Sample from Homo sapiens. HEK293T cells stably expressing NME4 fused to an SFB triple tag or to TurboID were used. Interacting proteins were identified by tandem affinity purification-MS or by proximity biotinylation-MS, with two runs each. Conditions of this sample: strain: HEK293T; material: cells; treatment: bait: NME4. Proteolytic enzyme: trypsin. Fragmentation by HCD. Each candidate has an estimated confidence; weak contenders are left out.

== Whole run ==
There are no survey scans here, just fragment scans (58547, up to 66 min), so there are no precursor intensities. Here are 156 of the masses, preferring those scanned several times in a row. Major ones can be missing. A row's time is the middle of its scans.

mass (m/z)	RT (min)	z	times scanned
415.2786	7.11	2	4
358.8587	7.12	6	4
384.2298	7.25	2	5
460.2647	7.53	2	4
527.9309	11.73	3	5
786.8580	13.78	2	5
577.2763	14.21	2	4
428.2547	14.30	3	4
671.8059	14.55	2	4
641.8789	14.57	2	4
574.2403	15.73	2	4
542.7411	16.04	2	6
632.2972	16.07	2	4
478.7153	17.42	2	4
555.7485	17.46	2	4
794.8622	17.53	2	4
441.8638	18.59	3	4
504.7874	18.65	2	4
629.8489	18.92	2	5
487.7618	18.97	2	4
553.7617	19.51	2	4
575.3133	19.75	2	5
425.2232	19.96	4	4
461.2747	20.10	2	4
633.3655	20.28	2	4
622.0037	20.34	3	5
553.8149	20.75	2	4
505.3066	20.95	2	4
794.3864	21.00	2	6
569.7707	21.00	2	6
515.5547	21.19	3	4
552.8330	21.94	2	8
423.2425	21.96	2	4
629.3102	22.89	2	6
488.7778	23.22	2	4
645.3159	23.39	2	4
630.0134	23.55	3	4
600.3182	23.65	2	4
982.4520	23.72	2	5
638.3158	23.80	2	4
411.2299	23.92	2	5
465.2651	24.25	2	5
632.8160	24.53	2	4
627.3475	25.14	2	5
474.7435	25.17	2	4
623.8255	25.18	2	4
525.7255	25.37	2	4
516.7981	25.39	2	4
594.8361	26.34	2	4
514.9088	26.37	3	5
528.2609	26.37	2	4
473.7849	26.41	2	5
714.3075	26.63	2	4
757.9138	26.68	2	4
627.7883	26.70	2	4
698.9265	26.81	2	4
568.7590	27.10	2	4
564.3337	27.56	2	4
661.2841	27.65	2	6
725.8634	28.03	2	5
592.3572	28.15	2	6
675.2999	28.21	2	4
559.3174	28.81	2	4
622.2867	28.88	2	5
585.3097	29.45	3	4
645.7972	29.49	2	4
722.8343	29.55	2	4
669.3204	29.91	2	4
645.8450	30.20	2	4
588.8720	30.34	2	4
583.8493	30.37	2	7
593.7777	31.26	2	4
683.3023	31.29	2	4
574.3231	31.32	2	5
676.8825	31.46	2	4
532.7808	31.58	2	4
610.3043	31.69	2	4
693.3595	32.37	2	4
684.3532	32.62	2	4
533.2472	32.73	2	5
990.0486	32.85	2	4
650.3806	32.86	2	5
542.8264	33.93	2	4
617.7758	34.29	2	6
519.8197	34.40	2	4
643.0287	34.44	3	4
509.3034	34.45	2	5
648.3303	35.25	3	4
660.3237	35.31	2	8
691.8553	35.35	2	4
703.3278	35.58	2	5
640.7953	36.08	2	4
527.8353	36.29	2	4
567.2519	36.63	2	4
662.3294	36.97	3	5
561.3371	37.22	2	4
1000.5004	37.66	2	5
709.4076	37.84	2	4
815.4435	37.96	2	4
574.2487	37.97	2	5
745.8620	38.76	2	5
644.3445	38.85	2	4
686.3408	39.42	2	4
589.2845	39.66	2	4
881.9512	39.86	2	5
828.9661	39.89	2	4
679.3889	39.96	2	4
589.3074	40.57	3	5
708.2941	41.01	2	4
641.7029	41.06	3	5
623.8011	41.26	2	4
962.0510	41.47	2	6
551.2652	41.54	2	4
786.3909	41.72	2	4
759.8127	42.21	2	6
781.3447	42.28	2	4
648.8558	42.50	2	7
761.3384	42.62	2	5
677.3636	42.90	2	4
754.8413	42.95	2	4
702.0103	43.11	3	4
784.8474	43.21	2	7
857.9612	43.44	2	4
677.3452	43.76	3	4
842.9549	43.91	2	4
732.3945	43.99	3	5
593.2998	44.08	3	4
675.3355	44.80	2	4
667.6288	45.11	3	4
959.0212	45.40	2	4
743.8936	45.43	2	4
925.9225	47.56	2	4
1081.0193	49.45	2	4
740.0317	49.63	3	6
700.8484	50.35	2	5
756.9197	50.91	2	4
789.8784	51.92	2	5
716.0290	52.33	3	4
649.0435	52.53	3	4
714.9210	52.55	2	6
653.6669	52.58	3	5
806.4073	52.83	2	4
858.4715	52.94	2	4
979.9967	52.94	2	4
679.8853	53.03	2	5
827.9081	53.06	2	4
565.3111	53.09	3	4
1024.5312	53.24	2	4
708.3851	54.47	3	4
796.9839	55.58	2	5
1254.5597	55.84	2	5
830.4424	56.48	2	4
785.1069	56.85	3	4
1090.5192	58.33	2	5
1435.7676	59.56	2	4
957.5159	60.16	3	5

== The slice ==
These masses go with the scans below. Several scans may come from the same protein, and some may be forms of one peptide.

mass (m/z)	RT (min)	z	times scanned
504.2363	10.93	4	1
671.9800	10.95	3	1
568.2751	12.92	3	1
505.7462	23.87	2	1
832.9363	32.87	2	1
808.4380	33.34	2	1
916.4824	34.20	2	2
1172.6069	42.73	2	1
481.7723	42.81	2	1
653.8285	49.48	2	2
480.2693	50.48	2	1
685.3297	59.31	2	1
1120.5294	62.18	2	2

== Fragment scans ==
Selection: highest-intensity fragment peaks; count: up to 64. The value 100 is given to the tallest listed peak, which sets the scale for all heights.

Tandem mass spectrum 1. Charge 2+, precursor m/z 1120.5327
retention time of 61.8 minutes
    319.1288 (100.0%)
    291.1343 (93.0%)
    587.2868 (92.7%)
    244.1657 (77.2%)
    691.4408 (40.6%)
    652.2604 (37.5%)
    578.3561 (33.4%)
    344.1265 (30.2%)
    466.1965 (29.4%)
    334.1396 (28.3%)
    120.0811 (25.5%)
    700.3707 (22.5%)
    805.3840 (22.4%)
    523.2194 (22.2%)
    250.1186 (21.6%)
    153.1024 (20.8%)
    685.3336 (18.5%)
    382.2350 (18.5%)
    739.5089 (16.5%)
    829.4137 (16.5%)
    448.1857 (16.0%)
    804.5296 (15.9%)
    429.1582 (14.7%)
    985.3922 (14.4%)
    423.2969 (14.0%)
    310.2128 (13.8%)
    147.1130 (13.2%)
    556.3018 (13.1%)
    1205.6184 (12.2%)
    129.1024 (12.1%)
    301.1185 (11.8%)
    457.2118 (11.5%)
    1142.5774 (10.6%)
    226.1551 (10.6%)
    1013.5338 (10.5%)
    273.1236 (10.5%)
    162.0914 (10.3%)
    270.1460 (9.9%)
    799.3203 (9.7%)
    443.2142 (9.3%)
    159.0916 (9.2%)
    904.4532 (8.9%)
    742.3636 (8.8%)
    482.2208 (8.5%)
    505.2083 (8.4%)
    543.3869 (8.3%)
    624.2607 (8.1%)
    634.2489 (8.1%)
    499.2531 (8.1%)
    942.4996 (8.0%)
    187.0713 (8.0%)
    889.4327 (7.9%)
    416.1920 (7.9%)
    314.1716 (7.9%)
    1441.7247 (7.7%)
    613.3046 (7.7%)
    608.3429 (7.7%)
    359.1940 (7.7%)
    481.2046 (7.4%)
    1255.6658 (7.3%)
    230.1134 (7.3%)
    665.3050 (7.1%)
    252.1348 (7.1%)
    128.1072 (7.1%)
Candidate: (+26.02)-EYFGEFGEIEAIELPMDPK 0.90
Source protein: Isoform 3 of Heterogeneous nuclear ribonucleoprotein A/B (HNRNPAB, Q99729-3) (or a close relative)
Marked peaks: y1 at 147.11, y2 at 244.17, y3 at 359.19, y5 at 587.29, y6 at 700.37, y7 at 829.41, y8 at 942.50, y9 at 1013.53, y10 at 1142.58, y11 at 1255.67, y13 at 1441.72, b2 at 319.13, b3 at 466.20, b4 at 523.22, b5 at 652.26, b8 at 985.39, y1-H2O at 129.10, y2-H2O at 226.16, b2-H2O at 301.12, b3-H2O at 448.19, b4-H2O at 505.21, b5-H2O at 634.25, a2 at 291.13, GE internal at 187.07, IEA internal at 314.17, FGE internal at 334.14, PMD internal at 344.13, EIEA internal at 443.21, LPMD internal at 457.21, immonium F at 120.08

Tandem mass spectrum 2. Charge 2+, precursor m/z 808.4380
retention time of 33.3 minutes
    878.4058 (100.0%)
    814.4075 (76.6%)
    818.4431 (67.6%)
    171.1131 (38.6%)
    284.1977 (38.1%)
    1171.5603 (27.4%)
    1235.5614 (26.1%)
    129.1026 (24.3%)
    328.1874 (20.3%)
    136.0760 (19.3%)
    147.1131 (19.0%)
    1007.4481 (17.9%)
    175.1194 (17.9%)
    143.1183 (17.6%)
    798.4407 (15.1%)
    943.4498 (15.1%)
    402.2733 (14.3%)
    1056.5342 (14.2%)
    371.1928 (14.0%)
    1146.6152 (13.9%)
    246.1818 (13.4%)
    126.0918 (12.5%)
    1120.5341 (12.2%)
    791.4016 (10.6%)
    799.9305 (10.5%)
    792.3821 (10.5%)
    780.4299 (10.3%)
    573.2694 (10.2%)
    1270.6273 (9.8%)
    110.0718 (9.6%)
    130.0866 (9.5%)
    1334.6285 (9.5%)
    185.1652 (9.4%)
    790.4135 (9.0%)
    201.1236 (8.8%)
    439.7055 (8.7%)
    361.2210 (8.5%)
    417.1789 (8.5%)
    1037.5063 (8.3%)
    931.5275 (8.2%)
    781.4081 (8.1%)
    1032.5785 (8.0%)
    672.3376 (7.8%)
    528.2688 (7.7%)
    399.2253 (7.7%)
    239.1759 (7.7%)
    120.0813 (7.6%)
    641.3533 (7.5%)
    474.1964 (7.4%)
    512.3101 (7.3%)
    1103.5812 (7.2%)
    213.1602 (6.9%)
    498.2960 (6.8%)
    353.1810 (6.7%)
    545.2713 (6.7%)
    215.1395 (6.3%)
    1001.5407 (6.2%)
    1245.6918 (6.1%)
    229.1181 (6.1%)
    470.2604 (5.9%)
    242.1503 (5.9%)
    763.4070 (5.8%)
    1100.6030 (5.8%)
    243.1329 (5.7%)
Candidate: (+42.01)-KAEVNTIPGFDGVVK 0.85
Source protein: Propionyl-CoA carboxylase alpha chain, mitochondrial (PCCA, P05165)
Marked peaks: y1 at 147.11, y2 at 246.18, y4 at 402.27, y8 at 818.44, y9 at 931.53, y10 at 1032.58, y11 at 1146.62, y12 at 1245.69, b1 at 171.11, b2 at 242.15, b3 at 371.19, b4 at 470.26, b7 at 798.44, y1-H2O at 129.10, y1-NH3 at 130.09, b3-H2O at 353.18, b7-H2O at 780.43, b7-NH3 at 781.41, a1 at 143.12, prec-NH3++ at 799.93, PGFD internal at 417.18, PGFDG internal at 474.20, PGFDGV internal at 573.27, immonium F at 120.08

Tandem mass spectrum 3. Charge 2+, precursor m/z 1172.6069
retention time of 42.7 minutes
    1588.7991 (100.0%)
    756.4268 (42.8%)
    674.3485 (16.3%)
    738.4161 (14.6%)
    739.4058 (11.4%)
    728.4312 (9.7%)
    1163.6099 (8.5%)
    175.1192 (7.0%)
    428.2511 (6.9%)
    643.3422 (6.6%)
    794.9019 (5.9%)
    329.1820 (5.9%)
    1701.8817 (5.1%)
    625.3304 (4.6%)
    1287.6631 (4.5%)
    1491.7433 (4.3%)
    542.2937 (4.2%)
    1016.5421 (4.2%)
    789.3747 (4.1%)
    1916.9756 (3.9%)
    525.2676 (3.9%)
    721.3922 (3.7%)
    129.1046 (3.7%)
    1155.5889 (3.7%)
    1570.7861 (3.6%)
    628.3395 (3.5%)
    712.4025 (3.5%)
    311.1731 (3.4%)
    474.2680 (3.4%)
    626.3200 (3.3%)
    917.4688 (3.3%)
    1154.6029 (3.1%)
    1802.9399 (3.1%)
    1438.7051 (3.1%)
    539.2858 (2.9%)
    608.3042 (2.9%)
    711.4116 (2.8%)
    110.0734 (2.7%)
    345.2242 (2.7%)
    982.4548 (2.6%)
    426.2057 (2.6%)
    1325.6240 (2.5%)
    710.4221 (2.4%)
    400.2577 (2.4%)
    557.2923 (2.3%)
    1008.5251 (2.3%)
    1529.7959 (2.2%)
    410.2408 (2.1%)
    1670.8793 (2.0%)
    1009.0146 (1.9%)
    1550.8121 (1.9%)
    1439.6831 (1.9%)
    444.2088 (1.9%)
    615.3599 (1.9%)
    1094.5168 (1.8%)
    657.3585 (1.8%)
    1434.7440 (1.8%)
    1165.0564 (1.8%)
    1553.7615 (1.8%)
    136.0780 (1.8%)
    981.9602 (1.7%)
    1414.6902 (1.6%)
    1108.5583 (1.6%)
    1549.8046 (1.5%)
Candidate: KAEVNTIPGFDGVVKDAEEAVR 0.99
Source protein: Propionyl-CoA carboxylase alpha chain, mitochondrial (PCCA, P05165)
Marked peaks: y1 at 175.12, y3 at 345.22, y4 at 474.27, y6 at 674.35, y7 at 789.37, y8 at 917.47, y9 at 1016.54, y12 at 1287.66, y14 at 1491.74, y15 at 1588.80, y15++ at 794.90, y16 at 1701.88, y17 at 1802.94, y18 at 1916.98, y19++ at 1008.53, y21++ at 1108.56, b3 at 329.18, b4 at 428.25, b5 at 542.29, b6 at 643.34, b7 at 756.43, b16 at 1670.88, y15-H2O at 1570.79, b3-H2O at 311.17, b4-H2O at 410.24, b5-NH3 at 525.27, b6-H2O at 625.33, b6-NH3 at 626.32, b7-H2O at 738.42, b7-NH3 at 739.41, a4 at 400.26, a7 at 728.43, prec-H2O++ at 1163.61, EVNT internal at 444.21

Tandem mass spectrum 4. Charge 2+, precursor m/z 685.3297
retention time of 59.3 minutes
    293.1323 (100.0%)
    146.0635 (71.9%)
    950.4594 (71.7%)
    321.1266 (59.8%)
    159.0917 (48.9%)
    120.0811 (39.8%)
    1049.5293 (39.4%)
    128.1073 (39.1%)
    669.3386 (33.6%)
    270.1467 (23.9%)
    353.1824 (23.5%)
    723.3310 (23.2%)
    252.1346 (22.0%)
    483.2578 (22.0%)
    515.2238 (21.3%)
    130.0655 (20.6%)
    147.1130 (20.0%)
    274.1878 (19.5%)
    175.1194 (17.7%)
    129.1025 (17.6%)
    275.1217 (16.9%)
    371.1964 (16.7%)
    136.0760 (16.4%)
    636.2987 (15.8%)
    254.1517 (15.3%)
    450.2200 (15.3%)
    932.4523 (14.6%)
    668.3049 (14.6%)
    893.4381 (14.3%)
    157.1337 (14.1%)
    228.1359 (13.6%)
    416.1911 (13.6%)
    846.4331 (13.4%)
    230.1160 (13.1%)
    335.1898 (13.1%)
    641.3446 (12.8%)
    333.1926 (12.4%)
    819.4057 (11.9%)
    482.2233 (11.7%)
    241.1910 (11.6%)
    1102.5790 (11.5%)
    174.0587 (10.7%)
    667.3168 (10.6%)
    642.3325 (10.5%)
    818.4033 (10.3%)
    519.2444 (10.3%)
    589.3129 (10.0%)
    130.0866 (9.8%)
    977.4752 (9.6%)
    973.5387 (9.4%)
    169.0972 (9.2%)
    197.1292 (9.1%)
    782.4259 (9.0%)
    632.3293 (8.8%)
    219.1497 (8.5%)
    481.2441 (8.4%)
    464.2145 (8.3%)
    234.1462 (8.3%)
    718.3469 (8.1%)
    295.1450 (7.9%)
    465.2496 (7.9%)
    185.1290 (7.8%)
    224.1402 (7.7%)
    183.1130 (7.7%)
Candidate: (+42.01)-MFVGGLSWDTSK 0.85
Source protein: Isoform 3 of Heterogeneous nuclear ribonucleoprotein A/B (HNRNPAB, Q99729-3) (or a close relative)
Marked peaks: y1 at 147.11, y2 at 234.15, y3 at 335.19, y4 at 450.22, y5 at 636.30, y6 at 723.33, y8 at 893.44, y9 at 950.46, y10 at 1049.53, b1 at 174.06, b2 at 321.13, y1-H2O at 129.10, y1-NH3 at 130.09, y7-H2O at 818.40, y9-H2O at 932.45, a1 at 146.06, a2 at 293.13, GGL internal at 228.14, immonium F at 120.08, immonium W at 159.09

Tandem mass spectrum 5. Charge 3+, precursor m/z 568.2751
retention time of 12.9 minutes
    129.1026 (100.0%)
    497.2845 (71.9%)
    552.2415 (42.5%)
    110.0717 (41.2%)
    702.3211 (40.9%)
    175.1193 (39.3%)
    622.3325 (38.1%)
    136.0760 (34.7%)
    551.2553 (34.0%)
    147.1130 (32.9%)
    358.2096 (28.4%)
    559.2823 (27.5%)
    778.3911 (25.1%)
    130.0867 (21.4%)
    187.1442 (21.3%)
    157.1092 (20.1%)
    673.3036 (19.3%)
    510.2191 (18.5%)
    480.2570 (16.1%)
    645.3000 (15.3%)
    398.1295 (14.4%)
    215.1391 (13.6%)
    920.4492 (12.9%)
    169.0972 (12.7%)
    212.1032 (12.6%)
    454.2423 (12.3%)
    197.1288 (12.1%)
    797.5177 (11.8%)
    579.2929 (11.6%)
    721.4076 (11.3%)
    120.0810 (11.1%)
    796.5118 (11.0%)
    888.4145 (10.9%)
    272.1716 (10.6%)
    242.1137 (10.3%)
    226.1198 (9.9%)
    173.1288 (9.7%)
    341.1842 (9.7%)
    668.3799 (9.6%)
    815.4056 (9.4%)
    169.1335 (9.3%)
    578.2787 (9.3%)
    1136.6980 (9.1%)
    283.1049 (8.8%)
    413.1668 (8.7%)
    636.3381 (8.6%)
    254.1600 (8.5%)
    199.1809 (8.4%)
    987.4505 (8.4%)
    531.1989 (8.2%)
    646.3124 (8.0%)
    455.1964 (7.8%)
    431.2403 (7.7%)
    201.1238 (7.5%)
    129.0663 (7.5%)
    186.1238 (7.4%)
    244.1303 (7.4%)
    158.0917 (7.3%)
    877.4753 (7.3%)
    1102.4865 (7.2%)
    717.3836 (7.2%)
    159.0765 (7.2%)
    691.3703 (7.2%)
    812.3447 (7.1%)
Candidate: RPFEDGLGDDKDPNK 0.99
Source protein: Spermatid perinuclear RNA-binding protein (STRBP, Q96SI9)
Marked peaks: y1 at 147.11, y3 at 358.21, y8 at 888.41, b2 at 254.16, b5 at 645.30, b6 at 702.32, b7 at 815.41, b9 at 987.45, b10 at 1102.49, b12++ at 673.30, y1-H2O at 129.10, y1-NH3 at 130.09, y2-NH3 at 244.13, y3-NH3 at 341.18, immonium F at 120.08

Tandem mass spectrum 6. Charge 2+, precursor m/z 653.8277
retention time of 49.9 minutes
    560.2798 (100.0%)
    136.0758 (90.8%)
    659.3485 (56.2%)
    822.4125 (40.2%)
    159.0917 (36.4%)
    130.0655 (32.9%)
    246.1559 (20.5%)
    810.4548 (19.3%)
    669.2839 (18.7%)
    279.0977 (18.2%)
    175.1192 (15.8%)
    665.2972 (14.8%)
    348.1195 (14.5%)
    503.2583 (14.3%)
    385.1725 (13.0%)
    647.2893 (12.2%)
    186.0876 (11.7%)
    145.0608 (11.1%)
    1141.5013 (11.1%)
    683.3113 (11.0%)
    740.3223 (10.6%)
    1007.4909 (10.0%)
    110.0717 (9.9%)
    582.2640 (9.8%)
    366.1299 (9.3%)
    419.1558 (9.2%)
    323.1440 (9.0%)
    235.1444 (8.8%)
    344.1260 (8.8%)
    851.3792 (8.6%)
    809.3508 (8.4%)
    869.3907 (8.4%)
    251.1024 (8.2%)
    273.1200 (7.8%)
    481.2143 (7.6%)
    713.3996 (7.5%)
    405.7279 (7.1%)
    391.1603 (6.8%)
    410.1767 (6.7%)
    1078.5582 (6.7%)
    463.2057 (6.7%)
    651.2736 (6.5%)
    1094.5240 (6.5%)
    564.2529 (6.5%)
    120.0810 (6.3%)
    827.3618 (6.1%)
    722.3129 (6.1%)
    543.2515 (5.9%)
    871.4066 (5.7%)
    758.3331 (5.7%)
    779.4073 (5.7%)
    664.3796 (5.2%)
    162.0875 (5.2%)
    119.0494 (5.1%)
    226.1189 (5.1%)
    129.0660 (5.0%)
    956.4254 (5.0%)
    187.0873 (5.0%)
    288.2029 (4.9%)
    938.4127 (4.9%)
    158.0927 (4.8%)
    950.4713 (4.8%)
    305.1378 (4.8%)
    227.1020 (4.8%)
Candidate: (+26.02)-MADALDNYVIR 0.70
Source protein: Propionyl-CoA carboxylase alpha chain, mitochondrial (PCCA, P05165), if the peptide is right
Marked peaks: y1 at 175.12, y2 at 288.20, y5 at 664.38, y6 at 779.41, y9 at 1078.56, b3 at 344.13, y1-NH3 at 158.09, immonium Y at 136.08

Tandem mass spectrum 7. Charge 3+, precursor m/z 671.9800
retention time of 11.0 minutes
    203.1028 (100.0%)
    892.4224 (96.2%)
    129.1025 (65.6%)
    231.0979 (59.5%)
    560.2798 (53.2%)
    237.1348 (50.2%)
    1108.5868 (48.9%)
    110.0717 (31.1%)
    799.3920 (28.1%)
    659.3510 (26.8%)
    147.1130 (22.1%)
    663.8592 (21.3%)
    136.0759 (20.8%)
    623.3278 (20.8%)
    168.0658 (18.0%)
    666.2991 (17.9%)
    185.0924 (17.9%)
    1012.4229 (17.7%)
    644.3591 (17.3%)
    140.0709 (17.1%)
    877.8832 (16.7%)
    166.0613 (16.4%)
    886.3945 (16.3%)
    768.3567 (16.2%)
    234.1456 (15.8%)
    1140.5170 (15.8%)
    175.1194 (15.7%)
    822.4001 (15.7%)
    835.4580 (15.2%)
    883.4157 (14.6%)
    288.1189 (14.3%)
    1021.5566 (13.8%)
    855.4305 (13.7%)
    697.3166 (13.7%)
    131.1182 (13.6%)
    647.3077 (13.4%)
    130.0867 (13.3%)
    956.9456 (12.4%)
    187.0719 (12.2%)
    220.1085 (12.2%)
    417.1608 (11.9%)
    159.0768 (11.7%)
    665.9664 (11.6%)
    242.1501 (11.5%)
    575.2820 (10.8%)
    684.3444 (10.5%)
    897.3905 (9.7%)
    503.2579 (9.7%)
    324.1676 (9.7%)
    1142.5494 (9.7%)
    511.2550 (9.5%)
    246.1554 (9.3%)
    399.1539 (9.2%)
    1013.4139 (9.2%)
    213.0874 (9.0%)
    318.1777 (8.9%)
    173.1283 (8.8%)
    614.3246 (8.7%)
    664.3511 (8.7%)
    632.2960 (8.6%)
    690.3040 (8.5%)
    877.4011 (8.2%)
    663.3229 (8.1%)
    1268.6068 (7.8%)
Candidate: TEGETEVKKDEAGENYSK 0.99
Source protein: Spermatid perinuclear RNA-binding protein (STRBP, Q96SI9)
Marked peaks: y1 at 147.11, y2 at 234.15, y4 at 511.26, y6 at 697.32, y7 at 768.36, y8 at 897.39, y9 at 1012.42, y10 at 1140.52, y11 at 1268.61, y12++ at 684.34, y14++ at 799.39, y16++ at 892.42, y17++ at 956.95, b2 at 231.10, b3 at 288.12, b4 at 417.16, y1-H2O at 129.10, y1-NH3 at 130.09, y16-H2O++ at 883.42, b2-H2O at 213.09, b4-H2O at 399.15, a2 at 203.10, prec-NH3+++ at 666.30, EG-CO internal at 159.08, EG internal at 187.07, immonium Y at 136.08

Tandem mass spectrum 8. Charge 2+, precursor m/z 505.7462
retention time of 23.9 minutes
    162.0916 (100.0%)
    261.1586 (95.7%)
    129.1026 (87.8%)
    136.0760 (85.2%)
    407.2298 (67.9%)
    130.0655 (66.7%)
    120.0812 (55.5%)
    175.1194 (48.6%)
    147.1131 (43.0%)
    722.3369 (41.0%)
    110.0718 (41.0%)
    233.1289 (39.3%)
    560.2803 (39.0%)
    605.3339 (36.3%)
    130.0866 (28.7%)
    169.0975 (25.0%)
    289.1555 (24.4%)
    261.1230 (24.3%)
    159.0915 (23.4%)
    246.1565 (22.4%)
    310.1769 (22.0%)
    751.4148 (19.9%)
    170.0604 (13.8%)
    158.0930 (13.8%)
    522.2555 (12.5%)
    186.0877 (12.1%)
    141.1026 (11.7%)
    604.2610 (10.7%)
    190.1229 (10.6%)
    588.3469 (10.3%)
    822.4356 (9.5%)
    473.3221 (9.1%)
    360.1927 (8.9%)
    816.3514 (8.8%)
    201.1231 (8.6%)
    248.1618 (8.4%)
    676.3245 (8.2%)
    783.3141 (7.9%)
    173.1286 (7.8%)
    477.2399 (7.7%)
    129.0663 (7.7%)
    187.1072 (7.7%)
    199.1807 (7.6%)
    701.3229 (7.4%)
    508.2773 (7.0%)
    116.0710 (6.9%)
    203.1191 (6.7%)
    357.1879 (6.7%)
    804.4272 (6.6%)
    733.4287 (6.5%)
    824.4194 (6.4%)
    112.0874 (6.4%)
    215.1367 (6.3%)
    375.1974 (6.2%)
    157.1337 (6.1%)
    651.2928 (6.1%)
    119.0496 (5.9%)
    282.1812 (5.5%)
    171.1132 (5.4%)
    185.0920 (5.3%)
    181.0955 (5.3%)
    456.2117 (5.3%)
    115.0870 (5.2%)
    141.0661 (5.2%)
Candidate: (+26.02)-VYAEDPYK 0.80
Source protein: Propionyl-CoA carboxylase alpha chain, mitochondrial (PCCA, P05165), if the peptide is right
Marked peaks: y1 at 147.11, y2 at 310.18, y3 at 407.23, y4 at 522.26, y6 at 722.34, b2 at 289.16, b3 at 360.19, b5 at 604.26, y1-H2O at 129.10, y1-NH3 at 130.09, a2 at 261.16, immonium Y at 136.08

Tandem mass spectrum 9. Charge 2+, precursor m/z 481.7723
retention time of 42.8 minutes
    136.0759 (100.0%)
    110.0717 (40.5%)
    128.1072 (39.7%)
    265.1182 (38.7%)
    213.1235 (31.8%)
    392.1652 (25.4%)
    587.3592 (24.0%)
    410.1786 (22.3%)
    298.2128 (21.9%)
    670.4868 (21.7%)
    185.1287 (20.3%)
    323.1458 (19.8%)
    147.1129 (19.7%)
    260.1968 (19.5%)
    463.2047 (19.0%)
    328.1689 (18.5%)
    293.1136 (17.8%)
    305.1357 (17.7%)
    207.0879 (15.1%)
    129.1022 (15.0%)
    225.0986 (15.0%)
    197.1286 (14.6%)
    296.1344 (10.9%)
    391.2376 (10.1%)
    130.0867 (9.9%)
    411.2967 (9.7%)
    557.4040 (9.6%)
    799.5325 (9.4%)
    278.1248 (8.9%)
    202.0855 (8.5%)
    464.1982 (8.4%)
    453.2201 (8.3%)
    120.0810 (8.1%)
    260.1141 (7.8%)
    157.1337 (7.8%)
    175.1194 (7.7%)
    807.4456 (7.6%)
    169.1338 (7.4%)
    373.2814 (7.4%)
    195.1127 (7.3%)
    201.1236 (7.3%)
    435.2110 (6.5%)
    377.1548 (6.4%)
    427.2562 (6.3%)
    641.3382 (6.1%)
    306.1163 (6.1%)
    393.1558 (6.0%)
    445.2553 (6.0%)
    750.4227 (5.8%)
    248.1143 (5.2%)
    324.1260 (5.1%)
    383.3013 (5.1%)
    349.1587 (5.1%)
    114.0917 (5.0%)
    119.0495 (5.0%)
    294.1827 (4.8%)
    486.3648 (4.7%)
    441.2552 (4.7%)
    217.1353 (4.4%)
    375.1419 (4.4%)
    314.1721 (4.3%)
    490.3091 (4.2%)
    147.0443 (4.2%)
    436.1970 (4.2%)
Candidate: (+42.01)-IGYPVMIK 0.85
Source protein: Propionyl-CoA carboxylase alpha chain, mitochondrial (PCCA, P05165) (or a close relative)
Marked peaks: y1 at 147.11, y2 at 260.20, y3 at 391.24, y4 at 490.31, y5 at 587.36, y5++ at 294.18, y6 at 750.42, y7 at 807.45, b2 at 213.12, y1-H2O at 129.10, y1-NH3 at 130.09, b2-H2O at 195.11, a1 at 128.11, a2 at 185.13, PVM internal at 328.17, PVMI internal at 441.26, immonium Y at 136.08

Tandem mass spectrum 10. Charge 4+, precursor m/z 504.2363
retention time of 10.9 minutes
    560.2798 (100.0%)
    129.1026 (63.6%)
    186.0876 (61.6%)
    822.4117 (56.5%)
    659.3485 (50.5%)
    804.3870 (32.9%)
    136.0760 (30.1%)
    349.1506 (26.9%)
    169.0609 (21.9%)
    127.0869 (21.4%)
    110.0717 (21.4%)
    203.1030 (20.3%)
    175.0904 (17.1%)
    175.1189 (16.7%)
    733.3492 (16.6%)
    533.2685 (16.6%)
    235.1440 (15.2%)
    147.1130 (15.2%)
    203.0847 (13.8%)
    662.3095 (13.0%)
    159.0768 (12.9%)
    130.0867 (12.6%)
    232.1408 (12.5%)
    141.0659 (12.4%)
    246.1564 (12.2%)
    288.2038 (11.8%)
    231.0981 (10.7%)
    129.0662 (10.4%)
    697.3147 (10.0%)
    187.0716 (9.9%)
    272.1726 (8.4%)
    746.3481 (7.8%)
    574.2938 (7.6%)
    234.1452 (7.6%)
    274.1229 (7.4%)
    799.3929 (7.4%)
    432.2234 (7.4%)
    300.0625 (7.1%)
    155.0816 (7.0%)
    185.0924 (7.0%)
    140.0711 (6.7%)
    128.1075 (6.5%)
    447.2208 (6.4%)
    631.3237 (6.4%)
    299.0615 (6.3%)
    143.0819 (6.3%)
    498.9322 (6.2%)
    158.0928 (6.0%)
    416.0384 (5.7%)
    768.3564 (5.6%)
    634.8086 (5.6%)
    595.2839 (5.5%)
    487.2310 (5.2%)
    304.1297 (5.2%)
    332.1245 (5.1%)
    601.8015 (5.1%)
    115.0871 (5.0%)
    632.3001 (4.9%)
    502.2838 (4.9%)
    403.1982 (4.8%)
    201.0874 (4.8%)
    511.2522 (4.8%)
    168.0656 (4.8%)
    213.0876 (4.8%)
Same neutral mass as scan 7, at another charge and at about the same time. Shared peaks include scan 7's b2, y1, y2, y4, y6, y7 and y14++.
Candidate: TEGETEVKKDEAGENYSK 0.90
Source protein: Spermatid perinuclear RNA-binding protein (STRBP, Q96SI9)
Marked peaks: y1 at 147.11, y2 at 234.15, y4 at 511.25, y6 at 697.31, y7 at 768.36, y11++ at 634.81, y14++ at 799.39, y14+++ at 533.27, y16+++ at 595.28, b2 at 231.10, y1-H2O at 129.10, y1-NH3 at 130.09, b2-H2O at 213.09, a2 at 203.10, immonium Y at 136.08

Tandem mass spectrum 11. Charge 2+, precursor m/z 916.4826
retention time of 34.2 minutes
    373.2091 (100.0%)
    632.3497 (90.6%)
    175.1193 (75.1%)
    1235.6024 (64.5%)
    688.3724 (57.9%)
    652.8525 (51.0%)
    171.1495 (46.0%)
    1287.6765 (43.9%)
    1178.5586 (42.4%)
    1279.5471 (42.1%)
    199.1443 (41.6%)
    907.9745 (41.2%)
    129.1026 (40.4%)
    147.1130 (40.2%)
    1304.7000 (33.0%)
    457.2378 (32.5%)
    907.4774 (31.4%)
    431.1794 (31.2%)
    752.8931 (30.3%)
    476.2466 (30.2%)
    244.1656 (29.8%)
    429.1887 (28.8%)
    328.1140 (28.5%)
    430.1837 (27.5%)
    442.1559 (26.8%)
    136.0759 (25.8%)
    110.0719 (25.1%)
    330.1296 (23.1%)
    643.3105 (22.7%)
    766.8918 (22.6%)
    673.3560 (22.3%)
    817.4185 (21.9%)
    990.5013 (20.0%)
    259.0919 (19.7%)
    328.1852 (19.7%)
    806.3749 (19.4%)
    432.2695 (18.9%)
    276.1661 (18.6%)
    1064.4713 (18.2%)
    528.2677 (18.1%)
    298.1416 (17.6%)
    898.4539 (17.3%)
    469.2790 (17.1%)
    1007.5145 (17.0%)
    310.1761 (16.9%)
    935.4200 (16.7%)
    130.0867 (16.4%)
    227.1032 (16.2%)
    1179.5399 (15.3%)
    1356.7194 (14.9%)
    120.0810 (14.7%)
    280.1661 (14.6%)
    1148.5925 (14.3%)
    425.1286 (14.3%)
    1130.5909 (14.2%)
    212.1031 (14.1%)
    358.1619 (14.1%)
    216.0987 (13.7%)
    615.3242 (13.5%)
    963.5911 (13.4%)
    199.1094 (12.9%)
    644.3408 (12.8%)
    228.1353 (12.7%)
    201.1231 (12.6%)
Candidate: VVEEAPSIFLDAETRR 0.99
Source protein: Propionyl-CoA carboxylase alpha chain, mitochondrial (PCCA, P05165)
Marked peaks: y1 at 175.12, y3 at 432.27, y5 at 632.35, y11 at 1304.70, y11++ at 652.85, y12++ at 688.37, y13++ at 752.89, y14++ at 817.42, b2 at 199.14, b3 at 328.19, b5 at 528.27, y5-NH3 at 615.32, y8-NH3 at 990.50, y11-NH3 at 1287.68, y11-NH3++ at 644.34, b3-H2O at 310.18, a2 at 171.15, prec-H2O++ at 907.48, prec-NH3++ at 907.97, SI internal at 201.12, EE internal at 259.09, EAP internal at 298.14, EEA internal at 330.13, VEE internal at 358.16, PSIFLD internal at 673.36, immonium F at 120.08

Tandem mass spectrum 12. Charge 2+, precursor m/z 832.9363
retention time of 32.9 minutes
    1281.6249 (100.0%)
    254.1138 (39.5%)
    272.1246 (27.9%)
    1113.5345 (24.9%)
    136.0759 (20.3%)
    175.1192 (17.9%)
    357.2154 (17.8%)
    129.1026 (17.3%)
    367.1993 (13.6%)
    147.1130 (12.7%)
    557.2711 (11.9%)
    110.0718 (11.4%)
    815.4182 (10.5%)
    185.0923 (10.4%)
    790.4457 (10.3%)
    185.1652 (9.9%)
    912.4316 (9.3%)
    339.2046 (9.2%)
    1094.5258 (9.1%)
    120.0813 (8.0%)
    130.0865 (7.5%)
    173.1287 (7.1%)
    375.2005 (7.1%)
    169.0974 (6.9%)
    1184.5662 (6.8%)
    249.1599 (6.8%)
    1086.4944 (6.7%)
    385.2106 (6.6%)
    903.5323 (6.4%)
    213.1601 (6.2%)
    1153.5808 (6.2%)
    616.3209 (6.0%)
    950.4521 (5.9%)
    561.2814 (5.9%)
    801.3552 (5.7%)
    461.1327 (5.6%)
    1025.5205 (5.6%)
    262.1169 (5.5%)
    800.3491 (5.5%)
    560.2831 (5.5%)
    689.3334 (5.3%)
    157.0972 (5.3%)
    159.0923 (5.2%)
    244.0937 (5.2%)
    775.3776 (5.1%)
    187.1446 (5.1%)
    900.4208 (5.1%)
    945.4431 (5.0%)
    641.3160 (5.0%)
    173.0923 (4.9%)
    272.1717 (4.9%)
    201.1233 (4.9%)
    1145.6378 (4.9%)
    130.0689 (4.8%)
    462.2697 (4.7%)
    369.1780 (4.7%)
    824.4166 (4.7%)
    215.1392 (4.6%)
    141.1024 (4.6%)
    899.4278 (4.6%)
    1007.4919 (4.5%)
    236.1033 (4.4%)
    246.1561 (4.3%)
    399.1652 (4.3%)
Candidate: YLNENQLSQLSVTR 0.90
Source protein: SCL-interrupting locus protein (STIL, Q15468)
Marked peaks: y1 at 175.12, y4 at 462.27, y7 at 790.45, y8 at 903.53, y10 at 1145.64, b8-NH3 at 945.44, a2 at 249.16, prec-NH3++ at 824.42, immonium Y at 136.08
Probably mixed in: LGDQVQLHVDEAWR [z=2] - y4 at 561.28, y6 at 775.38, y7 at 912.43, y8 at 1025.52, y9 at 1153.58

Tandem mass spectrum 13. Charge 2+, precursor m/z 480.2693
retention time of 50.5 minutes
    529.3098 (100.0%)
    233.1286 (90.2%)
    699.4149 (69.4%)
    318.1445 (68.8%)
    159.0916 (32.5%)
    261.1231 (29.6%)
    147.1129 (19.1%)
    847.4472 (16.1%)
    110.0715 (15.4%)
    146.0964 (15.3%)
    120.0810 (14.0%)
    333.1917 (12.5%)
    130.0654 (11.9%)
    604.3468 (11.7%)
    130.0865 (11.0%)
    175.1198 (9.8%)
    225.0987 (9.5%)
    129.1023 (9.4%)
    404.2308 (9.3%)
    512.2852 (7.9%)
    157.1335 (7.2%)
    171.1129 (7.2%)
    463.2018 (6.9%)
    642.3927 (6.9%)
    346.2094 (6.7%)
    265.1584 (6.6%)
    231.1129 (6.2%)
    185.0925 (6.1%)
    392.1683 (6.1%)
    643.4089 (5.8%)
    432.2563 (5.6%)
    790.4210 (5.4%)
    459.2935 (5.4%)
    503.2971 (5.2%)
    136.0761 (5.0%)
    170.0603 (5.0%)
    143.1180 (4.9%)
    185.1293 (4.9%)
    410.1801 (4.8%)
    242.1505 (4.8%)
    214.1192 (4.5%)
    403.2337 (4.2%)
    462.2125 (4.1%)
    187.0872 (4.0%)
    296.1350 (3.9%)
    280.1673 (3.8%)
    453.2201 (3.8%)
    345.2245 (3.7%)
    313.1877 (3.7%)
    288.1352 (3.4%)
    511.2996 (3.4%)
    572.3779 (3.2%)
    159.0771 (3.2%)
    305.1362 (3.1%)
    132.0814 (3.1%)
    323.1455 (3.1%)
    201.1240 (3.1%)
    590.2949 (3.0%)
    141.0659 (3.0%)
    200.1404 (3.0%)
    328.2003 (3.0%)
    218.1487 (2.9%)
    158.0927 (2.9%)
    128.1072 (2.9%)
Candidate: (+26.02)-SFGLPSIGR 0.85
Source protein: Propionyl-CoA carboxylase alpha chain, mitochondrial (PCCA, P05165)
Marked peaks: y1 at 175.12, y3 at 345.22, y4 at 432.26, y5 at 529.31, y5++ at 265.16, y6 at 642.39, y7 at 699.41, b2 at 261.12, b3 at 318.14, y1-NH3 at 158.09, y3-NH3 at 328.20, y5-H2O at 511.30, y5-NH3 at 512.29, y6-NH3++ at 313.19, a2 at 233.13, GL-CO internal at 143.12, GL internal at 171.11, PS internal at 185.09, SI internal at 201.12, immonium F at 120.08

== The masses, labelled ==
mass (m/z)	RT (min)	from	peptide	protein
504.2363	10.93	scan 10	TEGETEVKKDEAGENYSK	STRBP
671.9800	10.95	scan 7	TEGETEVKKDEAGENYSK	STRBP
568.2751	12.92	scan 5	RPFEDGLGDDKDPNK	STRBP
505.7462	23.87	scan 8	(+26.02)-VYAEDPYK (uncertain)	PCCA, if the peptide is right
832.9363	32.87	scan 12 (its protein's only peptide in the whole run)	YLNENQLSQLSVTR	STIL (rests on one peptide)
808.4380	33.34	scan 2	(+42.01)-KAEVNTIPGFDGVVK	PCCA
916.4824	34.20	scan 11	VVEEAPSIFLDAETRR	PCCA
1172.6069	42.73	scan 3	KAEVNTIPGFDGVVKDAEEAVR	PCCA
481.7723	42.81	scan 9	(+42.01)-IGYPVMIK	PCCA (or a close relative)
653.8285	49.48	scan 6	(+26.02)-MADALDNYVIR (uncertain)	PCCA, if the peptide is right
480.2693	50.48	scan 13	(+26.02)-SFGLPSIGR	PCCA
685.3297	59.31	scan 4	(+42.01)-MFVGGLSWDTSK	HNRNPAB (or a close relative)
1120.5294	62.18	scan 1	(+26.02)-EYFGEFGEIEAIELPMDPK	HNRNPAB (or a close relative)

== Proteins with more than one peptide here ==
- Scans 1 and 4: 2 peptides of Isoform 3 of Heterogeneous nuclear ribonucleoprotein A/B (HNRNPAB, Q99729-3). These scans cover residues 72-83 and 172-190 of its 285 residues. Each could also come from a close relative.
- Scans 2, 3, 9, 11 and 13: 5 peptides of Propionyl-CoA carboxylase alpha chain, mitochondrial (PCCA, P05165). These scans cover residues 186-207, 212-219, 299-314 and 408-416 of its 728 residues. 1 of the peptides could also come from a close relative. Scans 6 and 8 may belong here too.
- Scans 5, 7 and 10: 2 peptides of Spermatid perinuclear RNA-binding protein (STRBP, Q96SI9). These scans cover residues 58-75 and 357-371 of its 672 residues.